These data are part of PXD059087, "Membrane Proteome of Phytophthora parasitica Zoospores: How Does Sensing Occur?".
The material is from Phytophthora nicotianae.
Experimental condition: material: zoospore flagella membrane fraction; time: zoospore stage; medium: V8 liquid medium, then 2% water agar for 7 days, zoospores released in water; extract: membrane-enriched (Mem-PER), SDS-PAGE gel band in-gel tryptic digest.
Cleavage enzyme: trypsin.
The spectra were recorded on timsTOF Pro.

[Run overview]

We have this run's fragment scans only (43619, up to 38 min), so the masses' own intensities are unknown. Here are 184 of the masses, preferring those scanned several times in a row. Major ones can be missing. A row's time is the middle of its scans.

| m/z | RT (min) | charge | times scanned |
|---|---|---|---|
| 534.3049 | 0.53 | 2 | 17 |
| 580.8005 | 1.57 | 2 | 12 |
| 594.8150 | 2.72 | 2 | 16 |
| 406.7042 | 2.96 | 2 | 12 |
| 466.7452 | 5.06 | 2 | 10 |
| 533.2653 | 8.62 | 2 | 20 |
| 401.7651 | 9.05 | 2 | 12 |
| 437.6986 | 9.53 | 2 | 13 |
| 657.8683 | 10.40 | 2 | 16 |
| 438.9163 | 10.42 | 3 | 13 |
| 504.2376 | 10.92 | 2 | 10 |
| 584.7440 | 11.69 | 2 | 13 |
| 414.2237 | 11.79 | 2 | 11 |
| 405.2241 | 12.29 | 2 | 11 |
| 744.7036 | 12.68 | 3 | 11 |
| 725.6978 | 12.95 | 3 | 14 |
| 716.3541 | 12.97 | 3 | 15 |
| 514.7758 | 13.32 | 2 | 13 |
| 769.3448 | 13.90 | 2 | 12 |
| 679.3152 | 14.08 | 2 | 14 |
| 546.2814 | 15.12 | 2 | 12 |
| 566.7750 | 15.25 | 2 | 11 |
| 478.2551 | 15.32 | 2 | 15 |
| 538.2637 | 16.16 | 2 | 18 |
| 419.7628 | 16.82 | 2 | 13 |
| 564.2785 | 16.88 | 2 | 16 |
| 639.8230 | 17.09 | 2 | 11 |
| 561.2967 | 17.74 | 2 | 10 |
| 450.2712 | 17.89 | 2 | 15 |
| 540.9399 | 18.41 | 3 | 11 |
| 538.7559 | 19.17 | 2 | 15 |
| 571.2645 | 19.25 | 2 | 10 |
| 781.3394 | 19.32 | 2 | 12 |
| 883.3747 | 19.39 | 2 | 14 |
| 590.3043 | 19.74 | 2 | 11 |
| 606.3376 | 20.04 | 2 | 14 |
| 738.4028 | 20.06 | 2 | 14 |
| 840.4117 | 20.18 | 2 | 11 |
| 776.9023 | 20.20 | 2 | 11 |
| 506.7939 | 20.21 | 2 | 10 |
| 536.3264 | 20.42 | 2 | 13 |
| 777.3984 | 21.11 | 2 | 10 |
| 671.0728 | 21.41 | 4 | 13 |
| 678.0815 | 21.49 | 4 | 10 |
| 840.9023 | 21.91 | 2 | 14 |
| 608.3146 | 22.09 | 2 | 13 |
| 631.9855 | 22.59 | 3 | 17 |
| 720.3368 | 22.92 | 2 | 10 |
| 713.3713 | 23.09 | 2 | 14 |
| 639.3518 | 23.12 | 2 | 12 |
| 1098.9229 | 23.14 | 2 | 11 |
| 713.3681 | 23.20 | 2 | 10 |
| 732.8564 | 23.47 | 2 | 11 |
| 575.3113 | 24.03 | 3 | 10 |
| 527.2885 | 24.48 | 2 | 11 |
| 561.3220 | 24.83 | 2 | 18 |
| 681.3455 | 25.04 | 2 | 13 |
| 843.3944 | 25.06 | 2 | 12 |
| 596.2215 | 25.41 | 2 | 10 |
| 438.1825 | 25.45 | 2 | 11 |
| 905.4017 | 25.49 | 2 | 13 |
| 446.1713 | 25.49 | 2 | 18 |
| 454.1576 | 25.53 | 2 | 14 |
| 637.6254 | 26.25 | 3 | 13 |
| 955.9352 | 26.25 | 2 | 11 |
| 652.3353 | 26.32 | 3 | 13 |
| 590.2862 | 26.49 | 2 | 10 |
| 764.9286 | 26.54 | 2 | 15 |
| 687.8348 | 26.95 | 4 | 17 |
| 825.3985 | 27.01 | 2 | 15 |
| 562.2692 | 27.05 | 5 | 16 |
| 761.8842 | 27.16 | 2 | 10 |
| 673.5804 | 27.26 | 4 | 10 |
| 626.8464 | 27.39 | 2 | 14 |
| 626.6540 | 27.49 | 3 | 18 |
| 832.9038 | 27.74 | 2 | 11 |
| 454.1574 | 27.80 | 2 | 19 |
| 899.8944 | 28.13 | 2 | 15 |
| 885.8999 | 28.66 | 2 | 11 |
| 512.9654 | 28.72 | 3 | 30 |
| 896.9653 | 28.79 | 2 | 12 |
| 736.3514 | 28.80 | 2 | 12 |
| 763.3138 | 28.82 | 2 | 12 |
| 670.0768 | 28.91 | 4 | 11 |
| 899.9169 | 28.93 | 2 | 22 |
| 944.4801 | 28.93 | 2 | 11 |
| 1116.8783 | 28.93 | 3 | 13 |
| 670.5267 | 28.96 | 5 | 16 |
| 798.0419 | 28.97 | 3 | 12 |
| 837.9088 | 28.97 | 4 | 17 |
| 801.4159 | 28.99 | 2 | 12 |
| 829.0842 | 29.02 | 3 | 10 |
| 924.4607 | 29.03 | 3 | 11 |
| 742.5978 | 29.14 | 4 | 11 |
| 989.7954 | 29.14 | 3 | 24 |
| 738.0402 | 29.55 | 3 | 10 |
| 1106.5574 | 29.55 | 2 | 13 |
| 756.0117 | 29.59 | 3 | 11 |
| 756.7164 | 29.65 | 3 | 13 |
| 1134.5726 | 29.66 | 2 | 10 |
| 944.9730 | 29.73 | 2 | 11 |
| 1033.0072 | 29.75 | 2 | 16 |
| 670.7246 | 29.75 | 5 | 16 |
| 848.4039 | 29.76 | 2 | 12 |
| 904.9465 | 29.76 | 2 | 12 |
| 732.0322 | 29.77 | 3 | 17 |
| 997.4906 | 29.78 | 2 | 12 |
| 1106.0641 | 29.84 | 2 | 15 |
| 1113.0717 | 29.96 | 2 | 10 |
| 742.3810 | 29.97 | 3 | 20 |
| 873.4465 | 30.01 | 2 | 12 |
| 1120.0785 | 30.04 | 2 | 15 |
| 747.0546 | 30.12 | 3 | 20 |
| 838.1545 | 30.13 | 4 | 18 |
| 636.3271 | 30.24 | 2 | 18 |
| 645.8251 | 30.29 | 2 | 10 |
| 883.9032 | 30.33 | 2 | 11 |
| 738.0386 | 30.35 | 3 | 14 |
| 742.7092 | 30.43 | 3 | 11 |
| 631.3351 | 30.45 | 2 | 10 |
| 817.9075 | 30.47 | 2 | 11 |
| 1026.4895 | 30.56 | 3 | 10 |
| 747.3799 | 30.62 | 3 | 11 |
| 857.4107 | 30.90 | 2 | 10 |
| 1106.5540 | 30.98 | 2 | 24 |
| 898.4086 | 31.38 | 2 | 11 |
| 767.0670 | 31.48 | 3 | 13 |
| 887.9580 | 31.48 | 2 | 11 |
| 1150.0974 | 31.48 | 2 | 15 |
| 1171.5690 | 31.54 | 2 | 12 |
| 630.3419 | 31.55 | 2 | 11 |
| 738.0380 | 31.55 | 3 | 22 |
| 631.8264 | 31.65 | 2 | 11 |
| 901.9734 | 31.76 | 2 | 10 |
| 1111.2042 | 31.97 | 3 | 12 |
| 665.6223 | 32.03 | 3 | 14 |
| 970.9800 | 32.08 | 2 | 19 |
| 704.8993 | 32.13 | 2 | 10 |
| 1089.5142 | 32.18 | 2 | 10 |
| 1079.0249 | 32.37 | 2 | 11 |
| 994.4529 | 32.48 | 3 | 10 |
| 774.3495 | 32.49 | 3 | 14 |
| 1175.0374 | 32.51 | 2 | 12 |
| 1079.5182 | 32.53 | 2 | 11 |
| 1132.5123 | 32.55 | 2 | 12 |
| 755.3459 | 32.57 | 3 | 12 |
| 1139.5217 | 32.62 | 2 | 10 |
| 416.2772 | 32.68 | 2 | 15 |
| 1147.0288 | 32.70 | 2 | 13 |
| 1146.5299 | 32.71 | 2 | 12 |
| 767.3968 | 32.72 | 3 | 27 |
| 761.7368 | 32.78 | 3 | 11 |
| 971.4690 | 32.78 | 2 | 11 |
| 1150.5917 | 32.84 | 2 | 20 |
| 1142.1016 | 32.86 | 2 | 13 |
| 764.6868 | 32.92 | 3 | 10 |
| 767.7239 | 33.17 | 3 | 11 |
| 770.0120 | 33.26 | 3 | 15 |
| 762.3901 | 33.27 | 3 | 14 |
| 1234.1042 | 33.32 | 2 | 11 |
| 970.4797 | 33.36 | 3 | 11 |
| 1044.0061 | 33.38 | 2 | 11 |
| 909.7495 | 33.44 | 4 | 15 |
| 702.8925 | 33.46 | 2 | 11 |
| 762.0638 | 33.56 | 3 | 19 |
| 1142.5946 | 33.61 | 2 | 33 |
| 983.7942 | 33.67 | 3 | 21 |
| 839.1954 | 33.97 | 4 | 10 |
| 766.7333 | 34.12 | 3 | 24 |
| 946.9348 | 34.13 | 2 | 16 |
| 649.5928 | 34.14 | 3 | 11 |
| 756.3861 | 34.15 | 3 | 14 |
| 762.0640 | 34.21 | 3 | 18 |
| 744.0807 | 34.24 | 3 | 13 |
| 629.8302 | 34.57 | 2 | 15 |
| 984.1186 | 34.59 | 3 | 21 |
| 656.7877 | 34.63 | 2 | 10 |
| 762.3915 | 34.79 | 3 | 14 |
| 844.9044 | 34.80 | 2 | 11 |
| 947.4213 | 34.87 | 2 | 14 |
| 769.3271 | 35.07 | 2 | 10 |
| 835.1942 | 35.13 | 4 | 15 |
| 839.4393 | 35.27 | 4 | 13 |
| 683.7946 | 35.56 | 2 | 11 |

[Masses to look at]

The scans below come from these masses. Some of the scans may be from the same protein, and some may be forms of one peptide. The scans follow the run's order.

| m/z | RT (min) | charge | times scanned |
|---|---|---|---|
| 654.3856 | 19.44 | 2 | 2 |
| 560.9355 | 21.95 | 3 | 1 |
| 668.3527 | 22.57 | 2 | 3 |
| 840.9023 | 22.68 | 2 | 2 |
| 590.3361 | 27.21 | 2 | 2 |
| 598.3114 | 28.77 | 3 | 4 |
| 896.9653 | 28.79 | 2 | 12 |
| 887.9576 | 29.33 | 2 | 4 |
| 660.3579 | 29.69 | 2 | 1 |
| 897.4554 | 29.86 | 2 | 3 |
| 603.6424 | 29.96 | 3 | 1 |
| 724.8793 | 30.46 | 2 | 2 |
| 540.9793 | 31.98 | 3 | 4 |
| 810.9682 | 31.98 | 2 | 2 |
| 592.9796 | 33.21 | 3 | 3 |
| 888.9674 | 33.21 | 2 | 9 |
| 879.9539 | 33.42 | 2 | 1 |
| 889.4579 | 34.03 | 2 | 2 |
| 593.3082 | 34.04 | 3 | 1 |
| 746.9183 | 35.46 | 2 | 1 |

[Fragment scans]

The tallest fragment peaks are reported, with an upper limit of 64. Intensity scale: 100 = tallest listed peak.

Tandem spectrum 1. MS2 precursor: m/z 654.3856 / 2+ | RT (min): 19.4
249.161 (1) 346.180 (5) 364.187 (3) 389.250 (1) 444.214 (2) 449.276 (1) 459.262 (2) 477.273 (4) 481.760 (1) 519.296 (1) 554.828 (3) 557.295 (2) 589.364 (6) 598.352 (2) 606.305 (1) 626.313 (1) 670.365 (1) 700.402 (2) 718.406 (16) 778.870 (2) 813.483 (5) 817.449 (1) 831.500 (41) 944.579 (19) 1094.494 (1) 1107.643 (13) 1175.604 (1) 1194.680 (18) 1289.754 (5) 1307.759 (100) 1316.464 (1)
Labelled peaks:
| m/z | ion |
|---|---|
| 589.364 | y(5) |
| 718.406 | y(6) |
| 831.500 | y(7) |
| 944.579 | y(8) |
| 1107.643 | y(9) |
| 1194.680 | y(10) |
| 364.187 | b(3) |
| 477.273 | b(4) |
| 700.402 | y(6)-H2O |
| 813.483 | y(7)-H2O |
| 346.180 | b(3)-H2O |
| 459.262 | b(4)-H2O |
| 449.276 | a(4) |
| 1307.759 | precursor |
Top candidate: LSYILESNIKK
Assignment confidence: secure
Protein: ATP synthase subunit alpha (atp1, A0A222AK68)

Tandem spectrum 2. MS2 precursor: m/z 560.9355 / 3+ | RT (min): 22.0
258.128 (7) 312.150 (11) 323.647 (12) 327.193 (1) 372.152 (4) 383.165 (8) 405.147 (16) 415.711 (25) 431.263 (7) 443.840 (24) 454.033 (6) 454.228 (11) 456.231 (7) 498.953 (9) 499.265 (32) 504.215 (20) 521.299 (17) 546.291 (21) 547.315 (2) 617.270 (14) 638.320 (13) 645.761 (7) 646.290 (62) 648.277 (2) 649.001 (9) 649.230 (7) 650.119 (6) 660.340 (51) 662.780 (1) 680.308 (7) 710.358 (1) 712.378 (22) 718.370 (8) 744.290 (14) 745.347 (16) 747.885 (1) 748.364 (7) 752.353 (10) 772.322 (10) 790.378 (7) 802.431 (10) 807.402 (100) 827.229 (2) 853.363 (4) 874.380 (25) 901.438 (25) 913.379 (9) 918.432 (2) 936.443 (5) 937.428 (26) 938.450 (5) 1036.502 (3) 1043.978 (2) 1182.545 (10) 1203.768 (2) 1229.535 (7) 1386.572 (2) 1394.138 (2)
Labelled peaks:
| m/z | ion |
|---|---|
| 431.263 | y(4) |
| 546.291 | y(5) |
| 660.340 | y(6) |
| 807.402 | y(7) |
| 936.443 | y(8) |
| 1182.545 | y(10) |
| 646.290 | b(6) |
| 745.347 | b(7) |
| 790.378 | y(7)-NH3 |
| 918.432 | y(8)-H2O |
| 405.147 | int. AGEM(ox) |
Top candidate: IQAGEM(ox)VEFNN(deam)GNIK
Assignment confidence: secure
Protein: ATP synthase subunit alpha (atp1, A0A222AK68)

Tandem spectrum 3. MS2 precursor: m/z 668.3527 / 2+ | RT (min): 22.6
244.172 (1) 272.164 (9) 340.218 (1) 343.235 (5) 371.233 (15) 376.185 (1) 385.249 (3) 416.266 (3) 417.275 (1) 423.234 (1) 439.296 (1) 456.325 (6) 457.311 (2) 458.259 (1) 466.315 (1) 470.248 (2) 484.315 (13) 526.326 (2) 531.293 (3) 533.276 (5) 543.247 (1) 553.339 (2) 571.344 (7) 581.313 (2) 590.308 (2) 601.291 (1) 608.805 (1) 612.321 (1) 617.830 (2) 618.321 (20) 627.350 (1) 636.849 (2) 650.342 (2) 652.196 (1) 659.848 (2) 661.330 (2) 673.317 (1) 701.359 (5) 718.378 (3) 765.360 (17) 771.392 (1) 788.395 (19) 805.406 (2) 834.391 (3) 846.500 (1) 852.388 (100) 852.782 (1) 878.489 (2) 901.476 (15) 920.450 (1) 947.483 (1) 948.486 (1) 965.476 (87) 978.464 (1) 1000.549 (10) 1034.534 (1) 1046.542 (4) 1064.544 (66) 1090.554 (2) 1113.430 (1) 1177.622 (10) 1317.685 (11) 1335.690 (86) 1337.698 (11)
Labelled peaks:
| m/z | ion |
|---|---|
| 416.266 | y(4) |
| 531.293 | y(5) |
| 618.321 | y(6) |
| 765.360 | y(7) |
| 852.388 | y(8) |
| 965.476 | y(9) |
| 1064.544 | y(10) |
| 1177.622 | y(11) |
| 617.830 | y(12) 2+ |
| 272.164 | b(3) |
| 371.233 | b(4) |
| 484.315 | b(5) |
| 571.344 | b(6) |
| 718.378 | b(7) |
| 805.406 | b(8) |
| 920.450 | b(9) |
| 1090.554 | b(11) |
| 601.291 | y(6)-NH3 |
| 701.359 | y(7)-CH4SO |
| 788.395 | y(8)-CH4SO |
| 834.391 | y(8)-H2O |
| 901.476 | y(9)-CH4SO |
| 1000.549 | y(10)-CH4SO |
| 1046.542 | y(10)-H2O |
| 553.339 | b(6)-H2O |
| 343.235 | a(4) |
| 659.848 | precursor-NH3 2+ |
Top candidate: TGIVLSM(ox)SDGIAR
Assignment confidence: secure
Protein: ATP synthase subunit alpha (atp1, A0A222AK68)

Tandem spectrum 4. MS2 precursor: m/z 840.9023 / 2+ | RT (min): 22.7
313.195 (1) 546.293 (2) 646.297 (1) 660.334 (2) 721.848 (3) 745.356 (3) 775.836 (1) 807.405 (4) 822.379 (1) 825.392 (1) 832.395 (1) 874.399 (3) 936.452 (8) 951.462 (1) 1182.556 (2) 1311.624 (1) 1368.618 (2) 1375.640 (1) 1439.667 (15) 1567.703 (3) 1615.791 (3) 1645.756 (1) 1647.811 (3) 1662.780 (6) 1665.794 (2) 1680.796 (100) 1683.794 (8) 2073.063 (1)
Same neutral mass as scan 2, in a different charge state. Shared peaks include scan 2's b(6), b(7), y(5), y(6), y(7), y(8) and y(10).
Labelled peaks:
| m/z | ion |
|---|---|
| 546.293 | y(5) |
| 660.334 | y(6) |
| 807.405 | y(7) |
| 936.452 | y(8) |
| 1182.556 | y(10) |
| 1368.618 | y(12) |
| 1439.667 | y(13) |
| 1567.703 | y(14) |
| 313.195 | b(3) |
| 646.297 | b(6) |
| 745.356 | b(7) |
| 874.399 | b(8) |
| 775.836 | y(14)-NH3 2+ |
| 832.395 | precursor-NH3 2+ |
| 1680.796 | precursor |
Top candidate: IQAGEM(ox)VEFNN(deam)GNIK
Assignment confidence: favoured
Other contenders: IQAGEM(ox)VEFNNGN(deam)IK [outside chance]
The doubt is over which residue is modified.
Protein: ATP synthase subunit alpha (atp1, A0A222AK68)

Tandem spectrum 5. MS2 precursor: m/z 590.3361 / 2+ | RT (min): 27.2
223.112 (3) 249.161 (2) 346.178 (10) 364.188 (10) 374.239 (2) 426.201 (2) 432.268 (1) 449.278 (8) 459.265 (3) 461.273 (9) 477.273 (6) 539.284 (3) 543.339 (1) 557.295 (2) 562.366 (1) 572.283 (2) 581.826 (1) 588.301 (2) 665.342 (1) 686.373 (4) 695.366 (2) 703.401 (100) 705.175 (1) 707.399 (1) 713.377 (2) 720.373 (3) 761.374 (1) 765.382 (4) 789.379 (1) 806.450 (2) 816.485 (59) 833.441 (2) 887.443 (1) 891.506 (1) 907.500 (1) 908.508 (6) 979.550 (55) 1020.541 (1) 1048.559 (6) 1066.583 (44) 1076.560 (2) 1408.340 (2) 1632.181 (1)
Compared with scan 1, this peptide measures about 128.10 Da lighter. Shared peaks include scan 1's b(3) and b(4). Moved by the same mass: scan 1's y(5) to 461.273 (y(4) here), y(7) to 703.401 (y(6) here), y(8) to 816.485 (y(7) here), y(9) to 979.550 (y(8) here), y(10) to 1066.583 (y(9) here).
Labelled peaks:
| m/z | ion |
|---|---|
| 374.239 | y(3) |
| 461.273 | y(4) |
| 703.401 | y(6) |
| 816.485 | y(7) |
| 979.550 | y(8) |
| 1066.583 | y(9) |
| 364.188 | b(3) |
| 477.273 | b(4) |
| 686.373 | y(6)-NH3 |
| 346.178 | b(3)-H2O |
| 459.265 | b(4)-H2O |
| 449.278 | a(4) |
| 581.826 | precursor-NH3 2+ |
Top candidate: LSYILESNIK
Assignment confidence: secure
Protein: ATP synthase subunit alpha (atp1, A0A222AK68)

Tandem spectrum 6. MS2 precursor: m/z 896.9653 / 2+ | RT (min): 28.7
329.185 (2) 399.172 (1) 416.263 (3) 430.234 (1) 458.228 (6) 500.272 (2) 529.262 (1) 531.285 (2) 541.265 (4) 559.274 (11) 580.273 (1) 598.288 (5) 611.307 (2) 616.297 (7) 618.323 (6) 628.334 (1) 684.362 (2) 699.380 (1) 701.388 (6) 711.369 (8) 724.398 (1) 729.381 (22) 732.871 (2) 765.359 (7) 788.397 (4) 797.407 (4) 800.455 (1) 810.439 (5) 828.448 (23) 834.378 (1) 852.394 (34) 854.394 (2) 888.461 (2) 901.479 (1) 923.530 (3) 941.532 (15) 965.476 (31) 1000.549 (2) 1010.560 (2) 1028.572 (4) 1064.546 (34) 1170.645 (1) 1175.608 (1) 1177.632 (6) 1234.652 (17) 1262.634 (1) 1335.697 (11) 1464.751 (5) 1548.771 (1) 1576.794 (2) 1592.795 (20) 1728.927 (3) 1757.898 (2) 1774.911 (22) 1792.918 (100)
Against scan 3, the neutral mass is about 457.23 Da heavier. The peaks in common include scan 3's y(4), y(5), y(6), y(7), y(8), y(9), y(10) and y(11). Moved by the same mass: scan 3's b(3) to 729.381 (b(7) here), b(4) to 828.448 (b(8) here), b(5) to 941.532 (b(9) here), b(6) to 1028.572 (b(10) here), b(7) to 1175.608 (b(11) here).
Labelled peaks:
| m/z | ion |
|---|---|
| 416.263 | y(4) |
| 531.285 | y(5) |
| 618.323 | y(6) |
| 765.359 | y(7) |
| 852.394 | y(8) |
| 965.476 | y(9) |
| 1064.546 | y(10) |
| 1177.632 | y(11) |
| 1234.652 | y(12) |
| 1335.697 | y(13) |
| 1464.751 | y(14) |
| 732.871 | y(14) 2+ |
| 1592.795 | y(15) |
| 329.185 | b(3) |
| 458.228 | b(4) |
| 559.274 | b(5) |
| 616.297 | b(6) |
| 729.381 | b(7) |
| 828.448 | b(8) |
| 941.532 | b(9) |
| 1028.572 | b(10) |
| 1175.608 | b(11) |
| 1262.634 | b(12) |
| 834.378 | y(8)-H2O |
| 901.479 | y(9)-CH4SO |
| 1000.549 | y(10)-CH4SO |
| 1170.645 | y(12)-CH4SO |
| 788.397 | y(15)-NH3 2+ |
| 541.265 | b(5)-H2O |
| 598.288 | b(6)-H2O |
| 711.369 | b(7)-H2O |
| 810.439 | b(8)-H2O |
| 923.530 | b(9)-H2O |
| 1010.560 | b(10)-H2O |
| 430.234 | a(4) |
| 701.388 | a(7) |
| 800.455 | a(8) |
| 1792.918 | precursor |
Top candidate: SLQETGIVLSM(ox)SDGIAR
Assignment confidence: secure
Protein: ATP synthase subunit alpha (atp1, A0A222AK68)

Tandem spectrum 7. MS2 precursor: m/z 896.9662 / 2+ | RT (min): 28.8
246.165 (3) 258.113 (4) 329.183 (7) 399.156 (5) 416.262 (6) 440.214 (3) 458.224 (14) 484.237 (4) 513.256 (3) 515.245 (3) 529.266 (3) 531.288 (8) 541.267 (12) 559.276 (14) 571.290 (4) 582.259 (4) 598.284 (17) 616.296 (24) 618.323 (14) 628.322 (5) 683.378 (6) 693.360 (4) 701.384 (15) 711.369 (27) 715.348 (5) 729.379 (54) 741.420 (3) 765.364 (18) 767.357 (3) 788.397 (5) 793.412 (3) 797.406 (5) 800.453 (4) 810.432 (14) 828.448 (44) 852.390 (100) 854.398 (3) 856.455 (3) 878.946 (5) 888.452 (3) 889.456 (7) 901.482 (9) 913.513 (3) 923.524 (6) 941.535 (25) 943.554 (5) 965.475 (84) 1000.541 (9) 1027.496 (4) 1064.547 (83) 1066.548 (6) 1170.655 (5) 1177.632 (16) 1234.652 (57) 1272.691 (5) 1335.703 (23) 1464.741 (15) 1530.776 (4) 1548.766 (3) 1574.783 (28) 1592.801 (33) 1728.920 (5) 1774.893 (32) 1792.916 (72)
Same precursor as scan 6 and at about the same time. The peaks in common include that scan's y(8), y(9), y(10), y(11), y(12), y(13), y(14) and y(15).
Labelled peaks:
| m/z | ion |
|---|---|
| 416.262 | y(4) |
| 531.288 | y(5) |
| 618.323 | y(6) |
| 765.364 | y(7) |
| 852.390 | y(8) |
| 965.475 | y(9) |
| 1064.547 | y(10) |
| 1177.632 | y(11) |
| 1234.652 | y(12) |
| 1335.703 | y(13) |
| 1464.741 | y(14) |
| 1592.801 | y(15) |
| 329.183 | b(3) |
| 458.224 | b(4) |
| 559.276 | b(5) |
| 616.296 | b(6) |
| 729.379 | b(7) |
| 828.448 | b(8) |
| 941.535 | b(9) |
| 901.482 | y(9)-CH4SO |
| 1000.541 | y(10)-CH4SO |
| 1170.655 | y(12)-CH4SO |
| 1574.783 | y(15)-H2O |
| 788.397 | y(15)-NH3 2+ |
| 440.214 | b(4)-H2O |
| 541.267 | b(5)-H2O |
| 598.284 | b(6)-H2O |
| 711.369 | b(7)-H2O |
| 810.432 | b(8)-H2O |
| 923.524 | b(9)-H2O |
| 701.384 | a(7) |
| 800.453 | a(8) |
| 888.452 | precursor-NH3 2+ |
| 1792.916 | precursor |
Top candidate: SLQETGIVLSM(ox)SDGIAR
Assignment confidence: secure
Protein: ATP synthase subunit alpha (atp1, A0A222AK68)

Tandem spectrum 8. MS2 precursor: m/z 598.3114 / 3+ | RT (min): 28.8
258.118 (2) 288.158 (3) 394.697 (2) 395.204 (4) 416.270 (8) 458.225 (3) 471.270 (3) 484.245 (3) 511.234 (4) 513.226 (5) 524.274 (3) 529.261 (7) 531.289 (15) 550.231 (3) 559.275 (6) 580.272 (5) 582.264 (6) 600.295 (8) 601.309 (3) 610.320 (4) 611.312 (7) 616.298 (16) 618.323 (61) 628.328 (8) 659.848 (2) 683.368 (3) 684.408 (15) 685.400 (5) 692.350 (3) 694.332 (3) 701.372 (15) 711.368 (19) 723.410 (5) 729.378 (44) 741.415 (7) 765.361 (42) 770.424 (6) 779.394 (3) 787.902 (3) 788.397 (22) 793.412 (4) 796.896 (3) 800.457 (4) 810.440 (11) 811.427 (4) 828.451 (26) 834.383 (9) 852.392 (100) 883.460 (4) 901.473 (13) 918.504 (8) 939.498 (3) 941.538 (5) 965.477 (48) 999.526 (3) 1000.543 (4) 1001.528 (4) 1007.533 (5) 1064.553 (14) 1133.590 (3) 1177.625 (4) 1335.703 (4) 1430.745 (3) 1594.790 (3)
Same neutral mass as scan 6, at another charge and at about the same time. The peaks in common include scan 6's y(5), y(6), y(7), y(8), y(9), y(10), y(11) and y(13).
Labelled peaks:
| m/z | ion |
|---|---|
| 416.270 | y(4) |
| 531.289 | y(5) |
| 618.323 | y(6) |
| 765.361 | y(7) |
| 852.392 | y(8) |
| 965.477 | y(9) |
| 1064.553 | y(10) |
| 1177.625 | y(11) |
| 1335.703 | y(13) |
| 796.896 | y(15) 2+ |
| 458.225 | b(4) |
| 559.275 | b(5) |
| 616.298 | b(6) |
| 729.378 | b(7) |
| 828.451 | b(8) |
| 941.538 | b(9) |
| 834.383 | y(8)-H2O |
| 901.473 | y(9)-CH4SO |
| 1000.543 | y(10)-CH4SO |
| 659.848 | y(13)-NH3 2+ |
| 787.902 | y(15)-H2O 2+ |
| 788.397 | y(15)-NH3 2+ |
| 711.368 | b(7)-H2O |
| 810.440 | b(8)-H2O |
| 811.427 | b(8)-NH3 |
| 800.457 | a(8) |
Top candidate: SLQETGIVLSM(ox)SDGIAR
Assignment confidence: secure
Protein: ATP synthase subunit alpha (atp1, A0A222AK68)

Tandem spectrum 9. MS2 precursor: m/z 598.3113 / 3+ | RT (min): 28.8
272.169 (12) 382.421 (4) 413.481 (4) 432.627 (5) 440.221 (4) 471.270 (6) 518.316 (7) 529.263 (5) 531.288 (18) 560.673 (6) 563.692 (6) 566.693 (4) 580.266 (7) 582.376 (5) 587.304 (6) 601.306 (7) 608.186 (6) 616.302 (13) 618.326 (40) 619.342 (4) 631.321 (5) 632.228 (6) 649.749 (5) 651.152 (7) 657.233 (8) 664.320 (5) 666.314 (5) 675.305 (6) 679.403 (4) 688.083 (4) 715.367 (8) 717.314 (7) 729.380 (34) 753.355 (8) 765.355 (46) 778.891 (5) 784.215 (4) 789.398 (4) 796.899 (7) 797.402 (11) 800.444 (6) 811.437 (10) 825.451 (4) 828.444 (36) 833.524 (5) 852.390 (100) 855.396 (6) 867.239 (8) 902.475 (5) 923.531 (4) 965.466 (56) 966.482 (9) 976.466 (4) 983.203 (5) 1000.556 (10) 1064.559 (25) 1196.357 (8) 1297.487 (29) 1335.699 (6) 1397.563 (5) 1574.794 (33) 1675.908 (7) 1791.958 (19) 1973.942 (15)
Same precursor as scan 8 and at about the same time. The peaks in common include scan 8's y(5), y(6), y(7), y(8), y(9), y(10), y(13) and y(15) 2+.
Labelled peaks:
| m/z | ion |
|---|---|
| 531.288 | y(5) |
| 618.326 | y(6) |
| 765.355 | y(7) |
| 852.390 | y(8) |
| 965.466 | y(9) |
| 1064.559 | y(10) |
| 1335.699 | y(13) |
| 796.899 | y(15) 2+ |
| 616.302 | b(6) |
| 729.380 | b(7) |
| 828.444 | b(8) |
| 601.306 | y(6)-NH3 |
| 1574.794 | y(15)-H2O |
| 440.221 | b(4)-H2O |
| 923.531 | b(9)-H2O |
| 797.402 | y(15) 2+ iso1 |
Top candidate: SLQETGIVLSM(ox)SDGIAR
Assignment confidence: secure
Protein: ATP synthase subunit alpha (atp1, A0A222AK68)

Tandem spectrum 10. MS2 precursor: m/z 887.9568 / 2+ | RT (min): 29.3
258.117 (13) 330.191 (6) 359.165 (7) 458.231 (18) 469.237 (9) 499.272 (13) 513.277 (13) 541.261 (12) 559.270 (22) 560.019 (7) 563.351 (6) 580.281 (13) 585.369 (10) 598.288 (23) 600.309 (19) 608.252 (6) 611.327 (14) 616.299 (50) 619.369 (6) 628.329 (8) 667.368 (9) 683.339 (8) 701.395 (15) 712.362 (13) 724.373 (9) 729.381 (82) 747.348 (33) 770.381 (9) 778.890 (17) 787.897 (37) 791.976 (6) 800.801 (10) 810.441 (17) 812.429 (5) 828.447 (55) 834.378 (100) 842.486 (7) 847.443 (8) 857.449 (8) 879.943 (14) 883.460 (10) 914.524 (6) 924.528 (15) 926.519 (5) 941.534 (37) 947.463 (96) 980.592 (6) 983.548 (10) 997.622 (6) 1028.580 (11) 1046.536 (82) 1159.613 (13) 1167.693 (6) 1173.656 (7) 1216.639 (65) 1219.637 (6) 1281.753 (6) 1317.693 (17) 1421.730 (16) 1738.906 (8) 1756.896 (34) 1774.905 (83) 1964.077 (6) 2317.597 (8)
Compared with scan 9, this peptide measures about 18.01 Da lighter. The peaks in common include that scan's b(6), b(7) and b(8). Shifted by that mass: that scan's y(5) to 513.277, y(6) to 600.309, y(7) to 747.348, y(8) to 834.378, y(9) to 947.463.
Labelled peaks:
| m/z | ion |
|---|---|
| 513.277 | y(5) |
| 600.309 | y(6) |
| 747.348 | y(7) |
| 834.378 | y(8) |
| 947.463 | y(9) |
| 1046.536 | y(10) |
| 1159.613 | y(11) |
| 1216.639 | y(12) |
| 1317.693 | y(13) |
| 787.897 | y(15) 2+ |
| 458.231 | b(4) |
| 559.270 | b(5) |
| 616.299 | b(6) |
| 729.381 | b(7) |
| 828.447 | b(8) |
| 941.534 | b(9) |
| 1028.580 | b(10) |
| 770.381 | y(8)-CH4SO |
| 883.460 | y(9)-CH4SO |
| 778.890 | y(15)-H2O 2+ |
| 541.261 | b(5)-H2O |
| 598.288 | b(6)-H2O |
| 712.362 | b(7)-NH3 |
| 810.441 | b(8)-H2O |
| 1774.905 | precursor |
Top candidate: SLQETGIVLSM(ox)SD(-h2o)GIAR
Assignment confidence: favoured
Protein: ATP synthase subunit alpha (atp1, A0A222AK68), if the peptide is right

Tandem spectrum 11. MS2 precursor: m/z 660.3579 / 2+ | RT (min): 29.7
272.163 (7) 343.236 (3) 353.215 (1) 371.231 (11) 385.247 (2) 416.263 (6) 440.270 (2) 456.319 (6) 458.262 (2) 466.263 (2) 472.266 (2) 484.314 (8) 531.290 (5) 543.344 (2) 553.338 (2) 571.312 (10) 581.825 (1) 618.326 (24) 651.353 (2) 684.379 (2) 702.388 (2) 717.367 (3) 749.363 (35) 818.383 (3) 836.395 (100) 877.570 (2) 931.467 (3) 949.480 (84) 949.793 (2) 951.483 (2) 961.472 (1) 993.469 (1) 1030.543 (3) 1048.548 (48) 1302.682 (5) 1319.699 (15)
Relative to scan 3, this peptide measures about 15.99 Da lighter. Shared peaks include scan 3's b(3), b(4), b(5), y(4), y(5) and y(6). Shifted by that mass: scan 3's b(7) to 702.388, y(7) to 749.363, y(8) to 836.395, y(9) to 949.480, y(10) to 1048.548.
Labelled peaks:
| m/z | ion |
|---|---|
| 416.263 | y(4) |
| 531.290 | y(5) |
| 618.326 | y(6) |
| 749.363 | y(7) |
| 836.395 | y(8) |
| 949.480 | y(9) |
| 1048.548 | y(10) |
| 272.163 | b(3) |
| 371.231 | b(4) |
| 484.314 | b(5) |
| 702.388 | b(7) |
| 961.472 | b(10) |
| 818.383 | y(8)-H2O |
| 931.467 | y(9)-H2O |
| 1030.543 | y(10)-H2O |
| 553.338 | b(6)-H2O |
| 684.379 | b(7)-H2O |
| 343.236 | a(4) |
| 456.319 | a(5) |
| 651.353 | precursor-H2O 2+ |
| 1319.699 | precursor |
Top candidate: TGIVLSMSDGIAR
Assignment confidence: secure
Protein: ATP synthase subunit alpha (atp1, A0A222AK68)

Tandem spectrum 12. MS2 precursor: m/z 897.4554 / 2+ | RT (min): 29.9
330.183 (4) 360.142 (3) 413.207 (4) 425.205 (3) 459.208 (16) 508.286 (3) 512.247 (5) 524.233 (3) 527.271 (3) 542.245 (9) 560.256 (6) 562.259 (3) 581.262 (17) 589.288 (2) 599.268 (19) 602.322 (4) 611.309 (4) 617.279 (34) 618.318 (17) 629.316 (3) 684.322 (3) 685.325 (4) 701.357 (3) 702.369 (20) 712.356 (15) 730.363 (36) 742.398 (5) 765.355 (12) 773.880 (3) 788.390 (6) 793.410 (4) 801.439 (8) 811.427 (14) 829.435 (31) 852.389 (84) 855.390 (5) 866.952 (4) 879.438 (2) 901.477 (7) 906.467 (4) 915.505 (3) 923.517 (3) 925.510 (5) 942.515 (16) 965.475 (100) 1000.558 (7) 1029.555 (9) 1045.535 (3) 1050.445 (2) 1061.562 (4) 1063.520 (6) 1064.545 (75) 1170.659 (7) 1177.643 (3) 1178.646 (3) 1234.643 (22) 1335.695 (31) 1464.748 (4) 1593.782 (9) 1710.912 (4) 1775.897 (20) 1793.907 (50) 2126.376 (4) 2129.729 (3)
Compared with scan 7, the neutral mass is about 0.98 Da heavier. The peaks in common include scan 7's y(7), y(8), y(9), y(10), y(11), y(12), y(13) and y(14). Moved by the same mass: scan 7's b(4) to 459.208, b(5) to 560.256, b(6) to 617.279, b(7) to 730.363, b(8) to 829.435.
Labelled peaks:
| m/z | ion |
|---|---|
| 618.318 | y(6) |
| 765.355 | y(7) |
| 852.389 | y(8) |
| 965.475 | y(9) |
| 1064.545 | y(10) |
| 1177.643 | y(11) |
| 1234.643 | y(12) |
| 1335.695 | y(13) |
| 1464.748 | y(14) |
| 1593.782 | y(15) |
| 459.208 | b(4) |
| 560.256 | b(5) |
| 617.279 | b(6) |
| 730.363 | b(7) |
| 829.435 | b(8) |
| 942.515 | b(9) |
| 1029.555 | b(10) |
| 701.357 | y(7)-CH4SO |
| 901.477 | y(9)-CH4SO |
| 788.390 | y(15)-H2O 2+ |
| 542.245 | b(5)-H2O |
| 599.268 | b(6)-H2O |
| 712.356 | b(7)-H2O |
| 811.427 | b(8)-H2O |
| 589.288 | a(6) |
| 702.369 | a(7) |
| 801.439 | a(8) |
| 1793.907 | precursor |
| 360.142 | int. Q(deam)ET |
| 1178.646 | y(11) iso1 |
Top candidate: SLQ(deam)ETGIVLSM(ox)SDGIAR
Assignment confidence: secure
Protein: ATP synthase subunit alpha (atp1, A0A222AK68)

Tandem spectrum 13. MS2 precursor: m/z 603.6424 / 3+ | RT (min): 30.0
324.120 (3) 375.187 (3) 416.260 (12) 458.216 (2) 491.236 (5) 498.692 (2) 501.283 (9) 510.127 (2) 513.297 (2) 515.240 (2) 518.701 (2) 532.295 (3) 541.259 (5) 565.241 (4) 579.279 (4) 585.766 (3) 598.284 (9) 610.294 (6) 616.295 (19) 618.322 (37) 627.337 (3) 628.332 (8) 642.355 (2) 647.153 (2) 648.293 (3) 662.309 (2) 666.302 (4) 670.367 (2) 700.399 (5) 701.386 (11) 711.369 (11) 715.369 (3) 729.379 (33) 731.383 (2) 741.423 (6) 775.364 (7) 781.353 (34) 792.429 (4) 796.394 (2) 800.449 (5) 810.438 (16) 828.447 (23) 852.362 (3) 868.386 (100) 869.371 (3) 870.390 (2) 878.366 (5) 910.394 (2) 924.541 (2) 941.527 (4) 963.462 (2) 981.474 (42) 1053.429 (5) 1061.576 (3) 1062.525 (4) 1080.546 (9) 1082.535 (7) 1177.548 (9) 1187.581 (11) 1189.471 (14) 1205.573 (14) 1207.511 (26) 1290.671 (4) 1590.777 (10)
Relative to scan 7, the neutral mass is about 15.99 Da heavier. Recurring here: scan 7's b(4), b(6), b(7), b(8), b(9), y(4) and y(6). Moved by the same mass: scan 7's y(7) to 781.353, y(8) to 868.386, y(9) to 981.474, y(10) to 1080.546.
Labelled peaks:
| m/z | ion |
|---|---|
| 416.260 | y(4) |
| 618.322 | y(6) |
| 781.353 | y(7) |
| 868.386 | y(8) |
| 981.474 | y(9) |
| 491.236 | y(9) 2+ |
| 1080.546 | y(10) |
| 458.216 | b(4) |
| 616.295 | b(6) |
| 729.379 | b(7) |
| 828.447 | b(8) |
| 941.527 | b(9) |
| 963.462 | y(9)-H2O |
| 1062.525 | y(10)-H2O |
| 1590.777 | y(15)-H2O |
| 796.394 | y(15)-NH3 2+ |
| 541.259 | b(5)-H2O |
| 598.284 | b(6)-H2O |
| 711.369 | b(7)-H2O |
| 810.438 | b(8)-H2O |
| 701.386 | a(7) |
| 800.449 | a(8) |
Top candidate: SLQETGIVLSM(diox)SDGIAR
Assignment confidence: probable
Protein: ATP synthase subunit alpha (atp1, A0A222AK68)

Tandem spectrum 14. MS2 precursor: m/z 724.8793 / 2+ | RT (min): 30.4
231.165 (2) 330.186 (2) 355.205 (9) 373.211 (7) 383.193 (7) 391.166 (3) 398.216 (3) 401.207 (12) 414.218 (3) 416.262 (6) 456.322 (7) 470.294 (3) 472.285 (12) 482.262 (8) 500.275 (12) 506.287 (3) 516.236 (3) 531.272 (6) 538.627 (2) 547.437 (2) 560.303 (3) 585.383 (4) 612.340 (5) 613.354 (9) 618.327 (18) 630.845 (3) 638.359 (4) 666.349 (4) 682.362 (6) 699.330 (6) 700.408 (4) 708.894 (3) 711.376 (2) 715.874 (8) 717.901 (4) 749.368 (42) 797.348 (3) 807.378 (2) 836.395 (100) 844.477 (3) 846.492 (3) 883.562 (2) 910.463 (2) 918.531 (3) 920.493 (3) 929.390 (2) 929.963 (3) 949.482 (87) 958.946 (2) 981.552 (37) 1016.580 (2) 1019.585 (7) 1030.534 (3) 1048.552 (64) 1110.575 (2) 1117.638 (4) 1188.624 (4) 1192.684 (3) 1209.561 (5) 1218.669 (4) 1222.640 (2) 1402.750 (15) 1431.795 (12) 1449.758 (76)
Compared with scan 11, the neutral mass is about 129.04 Da heavier. Recurring here: scan 11's y(4), y(6), y(7), y(8), y(9) and y(10). Shifted by that mass: scan 11's b(3) to 401.207 (b(4) here), b(4) to 500.275 (b(5) here), b(5) to 613.354 (b(6) here).
Labelled peaks:
| m/z | ion |
|---|---|
| 416.262 | y(4) |
| 618.327 | y(6) |
| 749.368 | y(7) |
| 836.395 | y(8) |
| 949.482 | y(9) |
| 1048.552 | y(10) |
| 1218.669 | y(12) |
| 401.207 | b(4) |
| 500.275 | b(5) |
| 613.354 | b(6) |
| 1030.534 | y(10)-H2O |
| 383.193 | b(4)-H2O |
| 482.262 | b(5)-H2O |
| 373.211 | a(4) |
| 715.874 | precursor-H2O 2+ |
Top candidate: ETGIVLSMSDGIAR
Assignment confidence: secure
Protein: ATP synthase subunit alpha (atp1, A0A222AK68)

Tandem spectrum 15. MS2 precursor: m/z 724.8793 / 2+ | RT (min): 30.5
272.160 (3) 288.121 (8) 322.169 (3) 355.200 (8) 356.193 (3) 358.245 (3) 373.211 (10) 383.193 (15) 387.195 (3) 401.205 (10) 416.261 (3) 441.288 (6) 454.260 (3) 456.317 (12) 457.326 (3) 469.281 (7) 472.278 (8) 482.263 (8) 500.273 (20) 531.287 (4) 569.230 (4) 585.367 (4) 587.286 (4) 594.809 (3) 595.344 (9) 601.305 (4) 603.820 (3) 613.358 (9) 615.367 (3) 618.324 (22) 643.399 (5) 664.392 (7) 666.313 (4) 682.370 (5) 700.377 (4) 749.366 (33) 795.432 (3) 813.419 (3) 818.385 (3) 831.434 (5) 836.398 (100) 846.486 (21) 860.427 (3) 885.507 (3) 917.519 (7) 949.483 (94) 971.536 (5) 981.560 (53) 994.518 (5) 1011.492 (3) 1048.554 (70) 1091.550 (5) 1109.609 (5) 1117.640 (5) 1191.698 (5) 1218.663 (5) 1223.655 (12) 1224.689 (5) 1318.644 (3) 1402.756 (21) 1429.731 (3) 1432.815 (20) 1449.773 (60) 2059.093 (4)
Same precursor as scan 14 and at about the same time. Shared peaks include scan 14's b(6), y(4), y(6), y(7), y(8), y(9), y(10) and y(12).
Labelled peaks:
| m/z | ion |
|---|---|
| 416.261 | y(4) |
| 531.287 | y(5) |
| 618.324 | y(6) |
| 749.366 | y(7) |
| 836.398 | y(8) |
| 949.483 | y(9) |
| 1048.554 | y(10) |
| 1218.663 | y(12) |
| 288.121 | b(3) |
| 401.205 | b(4) |
| 500.273 | b(5) |
| 613.358 | b(6) |
| 831.434 | b(8) |
| 818.385 | y(8)-H2O |
| 383.193 | b(4)-H2O |
| 482.263 | b(5)-H2O |
| 595.344 | b(6)-H2O |
| 813.419 | b(8)-H2O |
| 373.211 | a(4) |
| 472.278 | a(5) |
| 585.367 | a(6) |
| 272.160 | int. TGI |
Top candidate: ETGIVLSMSDGIAR
Assignment confidence: secure
Protein: ATP synthase subunit alpha (atp1, A0A222AK68)

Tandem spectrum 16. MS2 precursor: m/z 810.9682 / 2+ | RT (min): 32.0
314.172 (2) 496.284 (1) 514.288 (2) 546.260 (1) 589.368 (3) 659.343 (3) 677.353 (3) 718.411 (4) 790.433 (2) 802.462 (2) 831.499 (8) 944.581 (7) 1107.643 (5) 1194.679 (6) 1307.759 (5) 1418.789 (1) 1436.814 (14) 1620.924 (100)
Relative to scan 1, the neutral mass is about 313.17 Da heavier. Recurring here: that scan's y(5), y(6), y(7), y(8), y(9) and y(10). Moved by the same mass: that scan's b(3) to 677.353 (b(6) here), b(4) to 790.433 (b(7) here).
Labelled peaks:
| m/z | ion |
|---|---|
| 589.368 | y(5) |
| 718.411 | y(6) |
| 831.499 | y(7) |
| 944.581 | y(8) |
| 1107.643 | y(9) |
| 1194.679 | y(10) |
| 1307.759 | y(11) |
| 1436.814 | y(12) |
| 314.172 | b(3) |
| 514.288 | b(5) |
| 677.353 | b(6) |
| 790.433 | b(7) |
| 1418.789 | y(12)-H2O |
| 659.343 | b(6)-H2O |
| 1620.924 | precursor |
Top candidate: AIELSYILESNIKK
Assignment confidence: secure
Protein: ATP synthase subunit alpha (atp1, A0A222AK68)

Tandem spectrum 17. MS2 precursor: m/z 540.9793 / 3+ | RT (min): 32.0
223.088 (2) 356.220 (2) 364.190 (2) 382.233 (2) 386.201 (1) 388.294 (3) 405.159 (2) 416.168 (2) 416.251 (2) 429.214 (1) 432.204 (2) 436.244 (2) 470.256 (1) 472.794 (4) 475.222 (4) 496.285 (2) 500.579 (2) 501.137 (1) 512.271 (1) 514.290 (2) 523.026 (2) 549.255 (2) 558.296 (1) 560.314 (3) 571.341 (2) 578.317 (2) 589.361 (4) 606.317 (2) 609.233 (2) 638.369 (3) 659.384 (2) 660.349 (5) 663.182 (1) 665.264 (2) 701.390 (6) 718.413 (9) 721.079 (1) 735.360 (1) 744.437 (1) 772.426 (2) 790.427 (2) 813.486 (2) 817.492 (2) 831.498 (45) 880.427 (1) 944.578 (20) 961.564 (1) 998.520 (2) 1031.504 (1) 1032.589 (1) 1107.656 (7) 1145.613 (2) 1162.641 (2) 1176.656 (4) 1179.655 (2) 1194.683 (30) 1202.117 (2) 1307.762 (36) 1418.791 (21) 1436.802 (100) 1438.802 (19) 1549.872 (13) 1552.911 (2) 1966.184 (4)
The same neutral mass as scan 16, at another charge and at about the same time. The peaks in common include scan 16's y(5), y(6), y(7), y(8), y(9), y(10), y(11) and y(12).
Labelled peaks:
| m/z | ion |
|---|---|
| 388.294 | y(3) |
| 589.361 | y(5) |
| 718.413 | y(6) |
| 831.498 | y(7) |
| 416.251 | y(7) 2+ |
| 944.578 | y(8) |
| 472.794 | y(8) 2+ |
| 1107.656 | y(9) |
| 1194.683 | y(10) |
| 1307.762 | y(11) |
| 1436.802 | y(12) |
| 1549.872 | y(13) |
| 514.290 | b(5) |
| 790.427 | b(7) |
| 701.390 | y(6)-NH3 |
| 813.486 | y(7)-H2O |
| 1176.656 | y(10)-H2O |
| 1418.791 | y(12)-H2O |
| 496.285 | b(5)-H2O |
| 772.426 | b(7)-H2O |
| 356.220 | int. IEL |
| 364.190 | int. LSY |
Top candidate: AIELSYILESNIKK
Assignment confidence: secure
Protein: ATP synthase subunit alpha (atp1, A0A222AK68)

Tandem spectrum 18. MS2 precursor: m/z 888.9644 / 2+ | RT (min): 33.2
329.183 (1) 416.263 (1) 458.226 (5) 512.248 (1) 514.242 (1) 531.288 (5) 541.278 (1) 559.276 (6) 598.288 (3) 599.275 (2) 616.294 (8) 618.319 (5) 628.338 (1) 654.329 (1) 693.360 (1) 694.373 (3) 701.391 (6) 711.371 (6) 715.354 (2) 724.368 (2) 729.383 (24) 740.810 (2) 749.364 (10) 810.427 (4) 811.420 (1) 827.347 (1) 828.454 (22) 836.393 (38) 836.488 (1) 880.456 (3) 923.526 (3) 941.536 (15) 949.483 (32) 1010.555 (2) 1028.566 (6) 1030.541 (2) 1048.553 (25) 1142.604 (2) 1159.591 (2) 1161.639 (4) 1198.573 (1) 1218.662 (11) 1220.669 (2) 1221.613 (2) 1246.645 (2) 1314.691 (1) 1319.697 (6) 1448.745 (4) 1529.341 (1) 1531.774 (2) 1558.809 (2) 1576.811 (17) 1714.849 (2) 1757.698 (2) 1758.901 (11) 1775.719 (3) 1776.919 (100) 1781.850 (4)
Relative to scan 9, this peptide measures about 16.00 Da lighter. The peaks in common include scan 9's b(6), b(7), b(8), y(5) and y(6). Shifted by that mass: that scan's y(7) to 749.364, y(8) to 836.393, y(9) to 949.483, y(10) to 1048.553, y(13) to 1319.697.
Labelled peaks:
| m/z | ion |
|---|---|
| 416.263 | y(4) |
| 531.288 | y(5) |
| 618.319 | y(6) |
| 749.364 | y(7) |
| 836.393 | y(8) |
| 949.483 | y(9) |
| 1048.553 | y(10) |
| 1161.639 | y(11) |
| 1218.662 | y(12) |
| 1319.697 | y(13) |
| 1448.745 | y(14) |
| 1576.811 | y(15) |
| 329.183 | b(3) |
| 458.226 | b(4) |
| 559.276 | b(5) |
| 616.294 | b(6) |
| 729.383 | b(7) |
| 828.454 | b(8) |
| 941.536 | b(9) |
| 1028.566 | b(10) |
| 1159.591 | b(11) |
| 1246.645 | b(12) |
| 1531.774 | b(15) |
| 1030.541 | y(10)-H2O |
| 1558.809 | y(15)-H2O |
| 598.288 | b(6)-H2O |
| 599.275 | b(6)-NH3 |
| 711.371 | b(7)-H2O |
| 810.427 | b(8)-H2O |
| 811.420 | b(8)-NH3 |
| 923.526 | b(9)-H2O |
| 1010.555 | b(10)-H2O |
| 880.456 | precursor-NH3 2+ |
| 1776.919 | precursor |
Top candidate: SLQETGIVLSMSDGIAR
Assignment confidence: secure
Protein: ATP synthase subunit alpha (atp1, A0A222AK68)

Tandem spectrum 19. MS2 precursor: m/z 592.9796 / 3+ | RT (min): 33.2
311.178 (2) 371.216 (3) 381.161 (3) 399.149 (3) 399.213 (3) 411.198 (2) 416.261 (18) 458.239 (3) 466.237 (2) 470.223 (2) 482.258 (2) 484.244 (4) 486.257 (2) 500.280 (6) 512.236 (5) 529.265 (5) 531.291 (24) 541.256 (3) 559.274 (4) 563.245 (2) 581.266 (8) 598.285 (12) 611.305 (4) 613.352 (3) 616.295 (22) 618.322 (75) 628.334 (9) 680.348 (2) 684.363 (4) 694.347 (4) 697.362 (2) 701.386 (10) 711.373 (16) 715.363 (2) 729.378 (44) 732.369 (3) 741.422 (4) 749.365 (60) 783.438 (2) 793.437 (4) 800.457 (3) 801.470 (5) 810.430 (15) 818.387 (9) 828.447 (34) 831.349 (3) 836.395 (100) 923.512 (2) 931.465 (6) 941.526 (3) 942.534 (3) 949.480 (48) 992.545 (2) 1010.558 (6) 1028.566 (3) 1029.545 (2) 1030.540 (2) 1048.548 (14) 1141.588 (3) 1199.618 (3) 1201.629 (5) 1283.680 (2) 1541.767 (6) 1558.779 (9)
The same neutral mass as scan 18, at another charge and at about the same time. Shared peaks include scan 18's b(10), y(4), y(5), y(6), y(7), y(8), y(9) and y(10).
Labelled peaks:
| m/z | ion |
|---|---|
| 416.261 | y(4) |
| 531.291 | y(5) |
| 618.322 | y(6) |
| 749.365 | y(7) |
| 836.395 | y(8) |
| 949.480 | y(9) |
| 1048.548 | y(10) |
| 559.274 | b(5) |
| 616.295 | b(6) |
| 729.378 | b(7) |
| 828.447 | b(8) |
| 941.526 | b(9) |
| 1028.566 | b(10) |
| 818.387 | y(8)-H2O |
| 931.465 | y(9)-H2O |
| 466.237 | y(9)-H2O 2+ |
| 1030.540 | y(10)-H2O |
| 1201.629 | y(12)-NH3 |
| 1558.779 | y(15)-H2O |
| 598.285 | b(6)-H2O |
| 711.373 | b(7)-H2O |
| 810.430 | b(8)-H2O |
| 1010.558 | b(10)-H2O |
| 1141.588 | b(11)-H2O |
| 701.386 | a(7) |
| 800.457 | a(8) |
| 942.534 | b(9) iso1 |
Top candidate: SLQETGIVLSMSDGIAR
Assignment confidence: secure
Protein: ATP synthase subunit alpha (atp1, A0A222AK68)

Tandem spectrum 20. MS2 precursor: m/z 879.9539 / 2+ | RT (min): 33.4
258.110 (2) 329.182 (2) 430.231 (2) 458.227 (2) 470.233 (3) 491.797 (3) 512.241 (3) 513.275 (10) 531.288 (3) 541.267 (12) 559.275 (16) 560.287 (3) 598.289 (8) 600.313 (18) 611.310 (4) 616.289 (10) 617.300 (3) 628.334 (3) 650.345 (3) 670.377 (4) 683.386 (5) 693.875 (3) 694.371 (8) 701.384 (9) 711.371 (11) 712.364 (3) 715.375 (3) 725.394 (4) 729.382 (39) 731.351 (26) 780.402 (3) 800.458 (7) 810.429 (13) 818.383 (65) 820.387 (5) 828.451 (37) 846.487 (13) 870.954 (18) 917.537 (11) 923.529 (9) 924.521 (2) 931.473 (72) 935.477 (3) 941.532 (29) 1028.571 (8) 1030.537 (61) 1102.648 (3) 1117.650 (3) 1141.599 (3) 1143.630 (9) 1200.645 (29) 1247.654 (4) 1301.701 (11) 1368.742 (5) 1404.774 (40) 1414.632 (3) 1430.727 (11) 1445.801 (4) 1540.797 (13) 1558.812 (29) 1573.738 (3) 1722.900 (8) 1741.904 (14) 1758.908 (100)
Compared with scan 18, this peptide measures about 18.02 Da lighter. Recurring here: that scan's b(3), b(4), b(5), b(6), b(7), b(8), b(9) and b(10). Moved by the same mass: that scan's y(5) to 513.275, y(7) to 731.351, y(8) to 818.383, y(9) to 931.473, y(10) to 1030.537.
Labelled peaks:
| m/z | ion |
|---|---|
| 513.275 | y(5) |
| 600.313 | y(6) |
| 731.351 | y(7) |
| 818.383 | y(8) |
| 931.473 | y(9) |
| 1030.537 | y(10) |
| 1143.630 | y(11) |
| 1200.645 | y(12) |
| 1301.701 | y(13) |
| 1430.727 | y(14) |
| 1558.812 | y(15) |
| 329.182 | b(3) |
| 458.227 | b(4) |
| 559.275 | b(5) |
| 616.289 | b(6) |
| 729.382 | b(7) |
| 828.451 | b(8) |
| 941.532 | b(9) |
| 1028.571 | b(10) |
| 1540.797 | y(15)-H2O |
| 541.267 | b(5)-H2O |
| 598.289 | b(6)-H2O |
| 711.371 | b(7)-H2O |
| 712.364 | b(7)-NH3 |
| 810.429 | b(8)-H2O |
| 923.529 | b(9)-H2O |
| 924.521 | b(9)-NH3 |
| 1141.599 | b(11)-H2O |
| 430.231 | a(4) |
| 701.384 | a(7) |
| 800.458 | a(8) |
| 870.954 | precursor-H2O 2+ |
| 1758.908 | precursor |
| 258.110 | int. QE |
Top candidate: SLQETGIVLSMSD(-h2o)GIAR
Assignment confidence: uncertain
Other contenders: SLQETGIVLSMS(-h2o)DGIAR [outside chance]
The doubt is over which residue is modified.
Protein: ATP synthase subunit alpha (atp1, A0A222AK68)

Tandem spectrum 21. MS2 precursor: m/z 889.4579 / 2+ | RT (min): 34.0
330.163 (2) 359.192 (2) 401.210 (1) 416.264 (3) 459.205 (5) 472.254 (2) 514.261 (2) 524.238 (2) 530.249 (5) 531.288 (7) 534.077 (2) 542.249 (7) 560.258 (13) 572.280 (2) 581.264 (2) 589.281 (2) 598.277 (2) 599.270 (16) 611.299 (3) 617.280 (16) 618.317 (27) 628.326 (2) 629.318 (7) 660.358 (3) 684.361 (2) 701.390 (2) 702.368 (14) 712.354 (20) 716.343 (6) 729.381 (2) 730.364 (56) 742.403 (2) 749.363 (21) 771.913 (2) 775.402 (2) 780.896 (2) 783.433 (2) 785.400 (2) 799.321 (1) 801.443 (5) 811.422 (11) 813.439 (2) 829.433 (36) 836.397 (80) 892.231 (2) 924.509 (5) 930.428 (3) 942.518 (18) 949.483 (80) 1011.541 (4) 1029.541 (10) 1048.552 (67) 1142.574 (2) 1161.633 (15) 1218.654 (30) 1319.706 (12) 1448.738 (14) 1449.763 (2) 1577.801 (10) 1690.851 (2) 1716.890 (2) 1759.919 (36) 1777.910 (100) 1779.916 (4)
Relative to scan 19, the neutral mass is about 0.98 Da heavier. The peaks in common include that scan's y(4), y(5), y(6), y(7), y(8), y(9) and y(10). Shifted by that mass: that scan's b(5) to 560.258, b(6) to 617.280, b(7) to 730.364, b(8) to 829.433, b(9) to 942.518.
Labelled peaks:
| m/z | ion |
|---|---|
| 416.264 | y(4) |
| 531.288 | y(5) |
| 618.317 | y(6) |
| 749.363 | y(7) |
| 836.397 | y(8) |
| 949.483 | y(9) |
| 1048.552 | y(10) |
| 1161.633 | y(11) |
| 1218.654 | y(12) |
| 1319.706 | y(13) |
| 660.358 | y(13) 2+ |
| 1448.738 | y(14) |
| 1577.801 | y(15) |
| 1690.851 | y(16) |
| 330.163 | b(3) |
| 459.205 | b(4) |
| 560.258 | b(5) |
| 617.280 | b(6) |
| 730.364 | b(7) |
| 829.433 | b(8) |
| 942.518 | b(9) |
| 1029.541 | b(10) |
| 514.261 | y(5)-NH3 |
| 780.896 | y(15)-NH3 2+ |
| 542.249 | b(5)-H2O |
| 599.270 | b(6)-H2O |
| 712.354 | b(7)-H2O |
| 811.422 | b(8)-H2O |
| 924.509 | b(9)-H2O |
| 1011.541 | b(10)-H2O |
| 1142.574 | b(11)-H2O |
| 589.281 | a(6) |
| 702.368 | a(7) |
| 801.443 | a(8) |
| 1777.910 | precursor |
Top candidate: SLQ(deam)ETGIVLSMSDGIAR
Assignment confidence: secure
Protein: ATP synthase subunit alpha (atp1, A0A222AK68)

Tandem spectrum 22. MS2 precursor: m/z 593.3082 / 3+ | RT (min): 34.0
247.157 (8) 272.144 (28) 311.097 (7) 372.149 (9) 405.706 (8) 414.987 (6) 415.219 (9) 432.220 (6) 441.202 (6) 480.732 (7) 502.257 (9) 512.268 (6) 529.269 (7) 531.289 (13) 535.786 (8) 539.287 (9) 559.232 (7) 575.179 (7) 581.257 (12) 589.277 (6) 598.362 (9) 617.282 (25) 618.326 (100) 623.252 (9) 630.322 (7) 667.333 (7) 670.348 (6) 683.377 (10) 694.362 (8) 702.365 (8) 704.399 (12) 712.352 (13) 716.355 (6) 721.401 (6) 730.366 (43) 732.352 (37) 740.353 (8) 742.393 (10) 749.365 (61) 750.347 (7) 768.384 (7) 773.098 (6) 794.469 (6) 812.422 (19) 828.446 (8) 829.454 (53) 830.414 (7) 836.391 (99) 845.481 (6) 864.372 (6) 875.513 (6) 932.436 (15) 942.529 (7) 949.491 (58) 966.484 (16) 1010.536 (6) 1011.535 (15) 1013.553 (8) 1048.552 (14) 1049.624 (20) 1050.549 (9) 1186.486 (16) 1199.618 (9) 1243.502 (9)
The same neutral mass as scan 21, at another charge and at about the same time. The peaks in common include that scan's b(7), b(9), y(5), y(6), y(7), y(8), y(9) and y(10).
Labelled peaks:
| m/z | ion |
|---|---|
| 531.289 | y(5) |
| 618.326 | y(6) |
| 749.365 | y(7) |
| 836.391 | y(8) |
| 949.491 | y(9) |
| 1048.552 | y(10) |
| 617.282 | b(6) |
| 730.366 | b(7) |
| 942.529 | b(9) |
| 732.352 | y(7)-NH3 |
| 716.355 | y(14)-NH3 2+ |
| 441.202 | b(4)-H2O |
| 712.352 | b(7)-H2O |
| 812.422 | b(8)-NH3 |
| 1011.535 | b(10)-H2O |
Top candidate: SLQ(deam)ETGIVLSMSDGIAR
Assignment confidence: probable
Protein: ATP synthase subunit alpha (atp1, A0A222AK68)

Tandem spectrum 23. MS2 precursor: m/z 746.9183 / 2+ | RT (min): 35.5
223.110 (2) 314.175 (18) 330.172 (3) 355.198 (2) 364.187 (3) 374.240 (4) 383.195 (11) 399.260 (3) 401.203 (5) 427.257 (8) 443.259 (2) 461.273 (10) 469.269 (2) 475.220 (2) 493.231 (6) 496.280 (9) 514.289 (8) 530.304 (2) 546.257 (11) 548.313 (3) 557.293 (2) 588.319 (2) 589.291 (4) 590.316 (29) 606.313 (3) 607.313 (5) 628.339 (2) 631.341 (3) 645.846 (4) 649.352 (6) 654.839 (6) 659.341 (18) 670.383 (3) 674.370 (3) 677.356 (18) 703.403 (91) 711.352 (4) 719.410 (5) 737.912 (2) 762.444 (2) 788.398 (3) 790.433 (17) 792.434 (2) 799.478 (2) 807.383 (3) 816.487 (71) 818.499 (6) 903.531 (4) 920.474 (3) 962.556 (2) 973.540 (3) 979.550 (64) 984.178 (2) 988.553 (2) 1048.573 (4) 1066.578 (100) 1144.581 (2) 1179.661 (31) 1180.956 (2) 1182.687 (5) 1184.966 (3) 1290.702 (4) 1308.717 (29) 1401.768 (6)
Relative to scan 17, this peptide measures about 128.09 Da lighter. The peaks in common include scan 17's b(5) and b(7). Moved by the same mass: that scan's y(5) to 461.273 (y(4) here), y(6) to 590.316 (y(5) here), y(7) to 703.403 (y(6) here), y(8) to 816.487 (y(7) here), y(9) to 979.550 (y(8) here).
Labelled peaks:
| m/z | ion |
|---|---|
| 374.240 | y(3) |
| 461.273 | y(4) |
| 590.316 | y(5) |
| 703.403 | y(6) |
| 816.487 | y(7) |
| 979.550 | y(8) |
| 1066.578 | y(9) |
| 1179.661 | y(10) |
| 1308.717 | y(11) |
| 314.175 | b(3) |
| 427.257 | b(4) |
| 514.289 | b(5) |
| 677.356 | b(6) |
| 790.433 | b(7) |
| 903.531 | b(8) |
| 443.259 | y(4)-H2O |
| 1048.573 | y(9)-H2O |
| 1290.702 | y(11)-H2O |
| 645.846 | y(11)-H2O 2+ |
| 496.280 | b(5)-H2O |
| 659.341 | b(6)-H2O |
| 399.260 | a(4) |
| 762.444 | a(7) |
| 737.912 | precursor-H2O 2+ |
| 364.187 | int. LSY |
| 493.231 | int. ELSY |
Top candidate: AIELSYILESNIK
Assignment confidence: secure
Protein: ATP synthase subunit alpha (atp1, A0A222AK68)

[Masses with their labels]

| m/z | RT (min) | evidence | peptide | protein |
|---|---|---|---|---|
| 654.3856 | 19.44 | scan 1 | LSYILESNIKK | atp1 |
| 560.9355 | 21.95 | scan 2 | IQAGEM(ox)VEFNN(deam)GNIK | atp1 |
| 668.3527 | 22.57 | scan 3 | TGIVLSM(ox)SDGIAR | atp1 |
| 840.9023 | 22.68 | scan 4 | IQAGEM(ox)VEFNN(deam)GNIK (site uncertain) | atp1 |
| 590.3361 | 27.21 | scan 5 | LSYILESNIK | atp1 |
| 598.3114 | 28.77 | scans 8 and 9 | SLQETGIVLSM(ox)SDGIAR | atp1 |
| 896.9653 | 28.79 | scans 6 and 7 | SLQETGIVLSM(ox)SDGIAR | atp1 |
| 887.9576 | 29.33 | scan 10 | SLQETGIVLSM(ox)SD(-h2o)GIAR (uncertain) | atp1, if the peptide is right |
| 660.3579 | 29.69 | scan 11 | TGIVLSMSDGIAR | atp1 |
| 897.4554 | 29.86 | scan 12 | SLQ(deam)ETGIVLSM(ox)SDGIAR | atp1 |
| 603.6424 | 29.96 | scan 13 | SLQETGIVLSM(diox)SDGIAR | atp1 |
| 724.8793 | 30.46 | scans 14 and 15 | ETGIVLSMSDGIAR | atp1 |
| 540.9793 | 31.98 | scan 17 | AIELSYILESNIKK | atp1 |
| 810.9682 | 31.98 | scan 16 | AIELSYILESNIKK | atp1 |
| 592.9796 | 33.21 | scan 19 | SLQETGIVLSMSDGIAR | atp1 |
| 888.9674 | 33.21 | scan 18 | SLQETGIVLSMSDGIAR | atp1 |
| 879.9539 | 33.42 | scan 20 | SLQETGIVLSMSD(-h2o)GIAR (site uncertain) | atp1 |
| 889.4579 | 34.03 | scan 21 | SLQ(deam)ETGIVLSMSDGIAR | atp1 |
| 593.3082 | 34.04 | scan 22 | SLQ(deam)ETGIVLSMSDGIAR | atp1 |
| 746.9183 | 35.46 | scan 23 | AIELSYILESNIK | atp1 |

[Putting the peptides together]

- Scans 1, 2, 3, 4, 5, 6, 7, 8, 9, 11, 12, 13, 14, 15, 16, 17, 18, 19, 20, 21, 22 and 23: 8 peptides of ATP synthase subunit alpha (atp1, A0A222AK68). These scans cover residues 2-15, 21-37 and 44-58 of its 509 residues. Scan 10 may belong here too.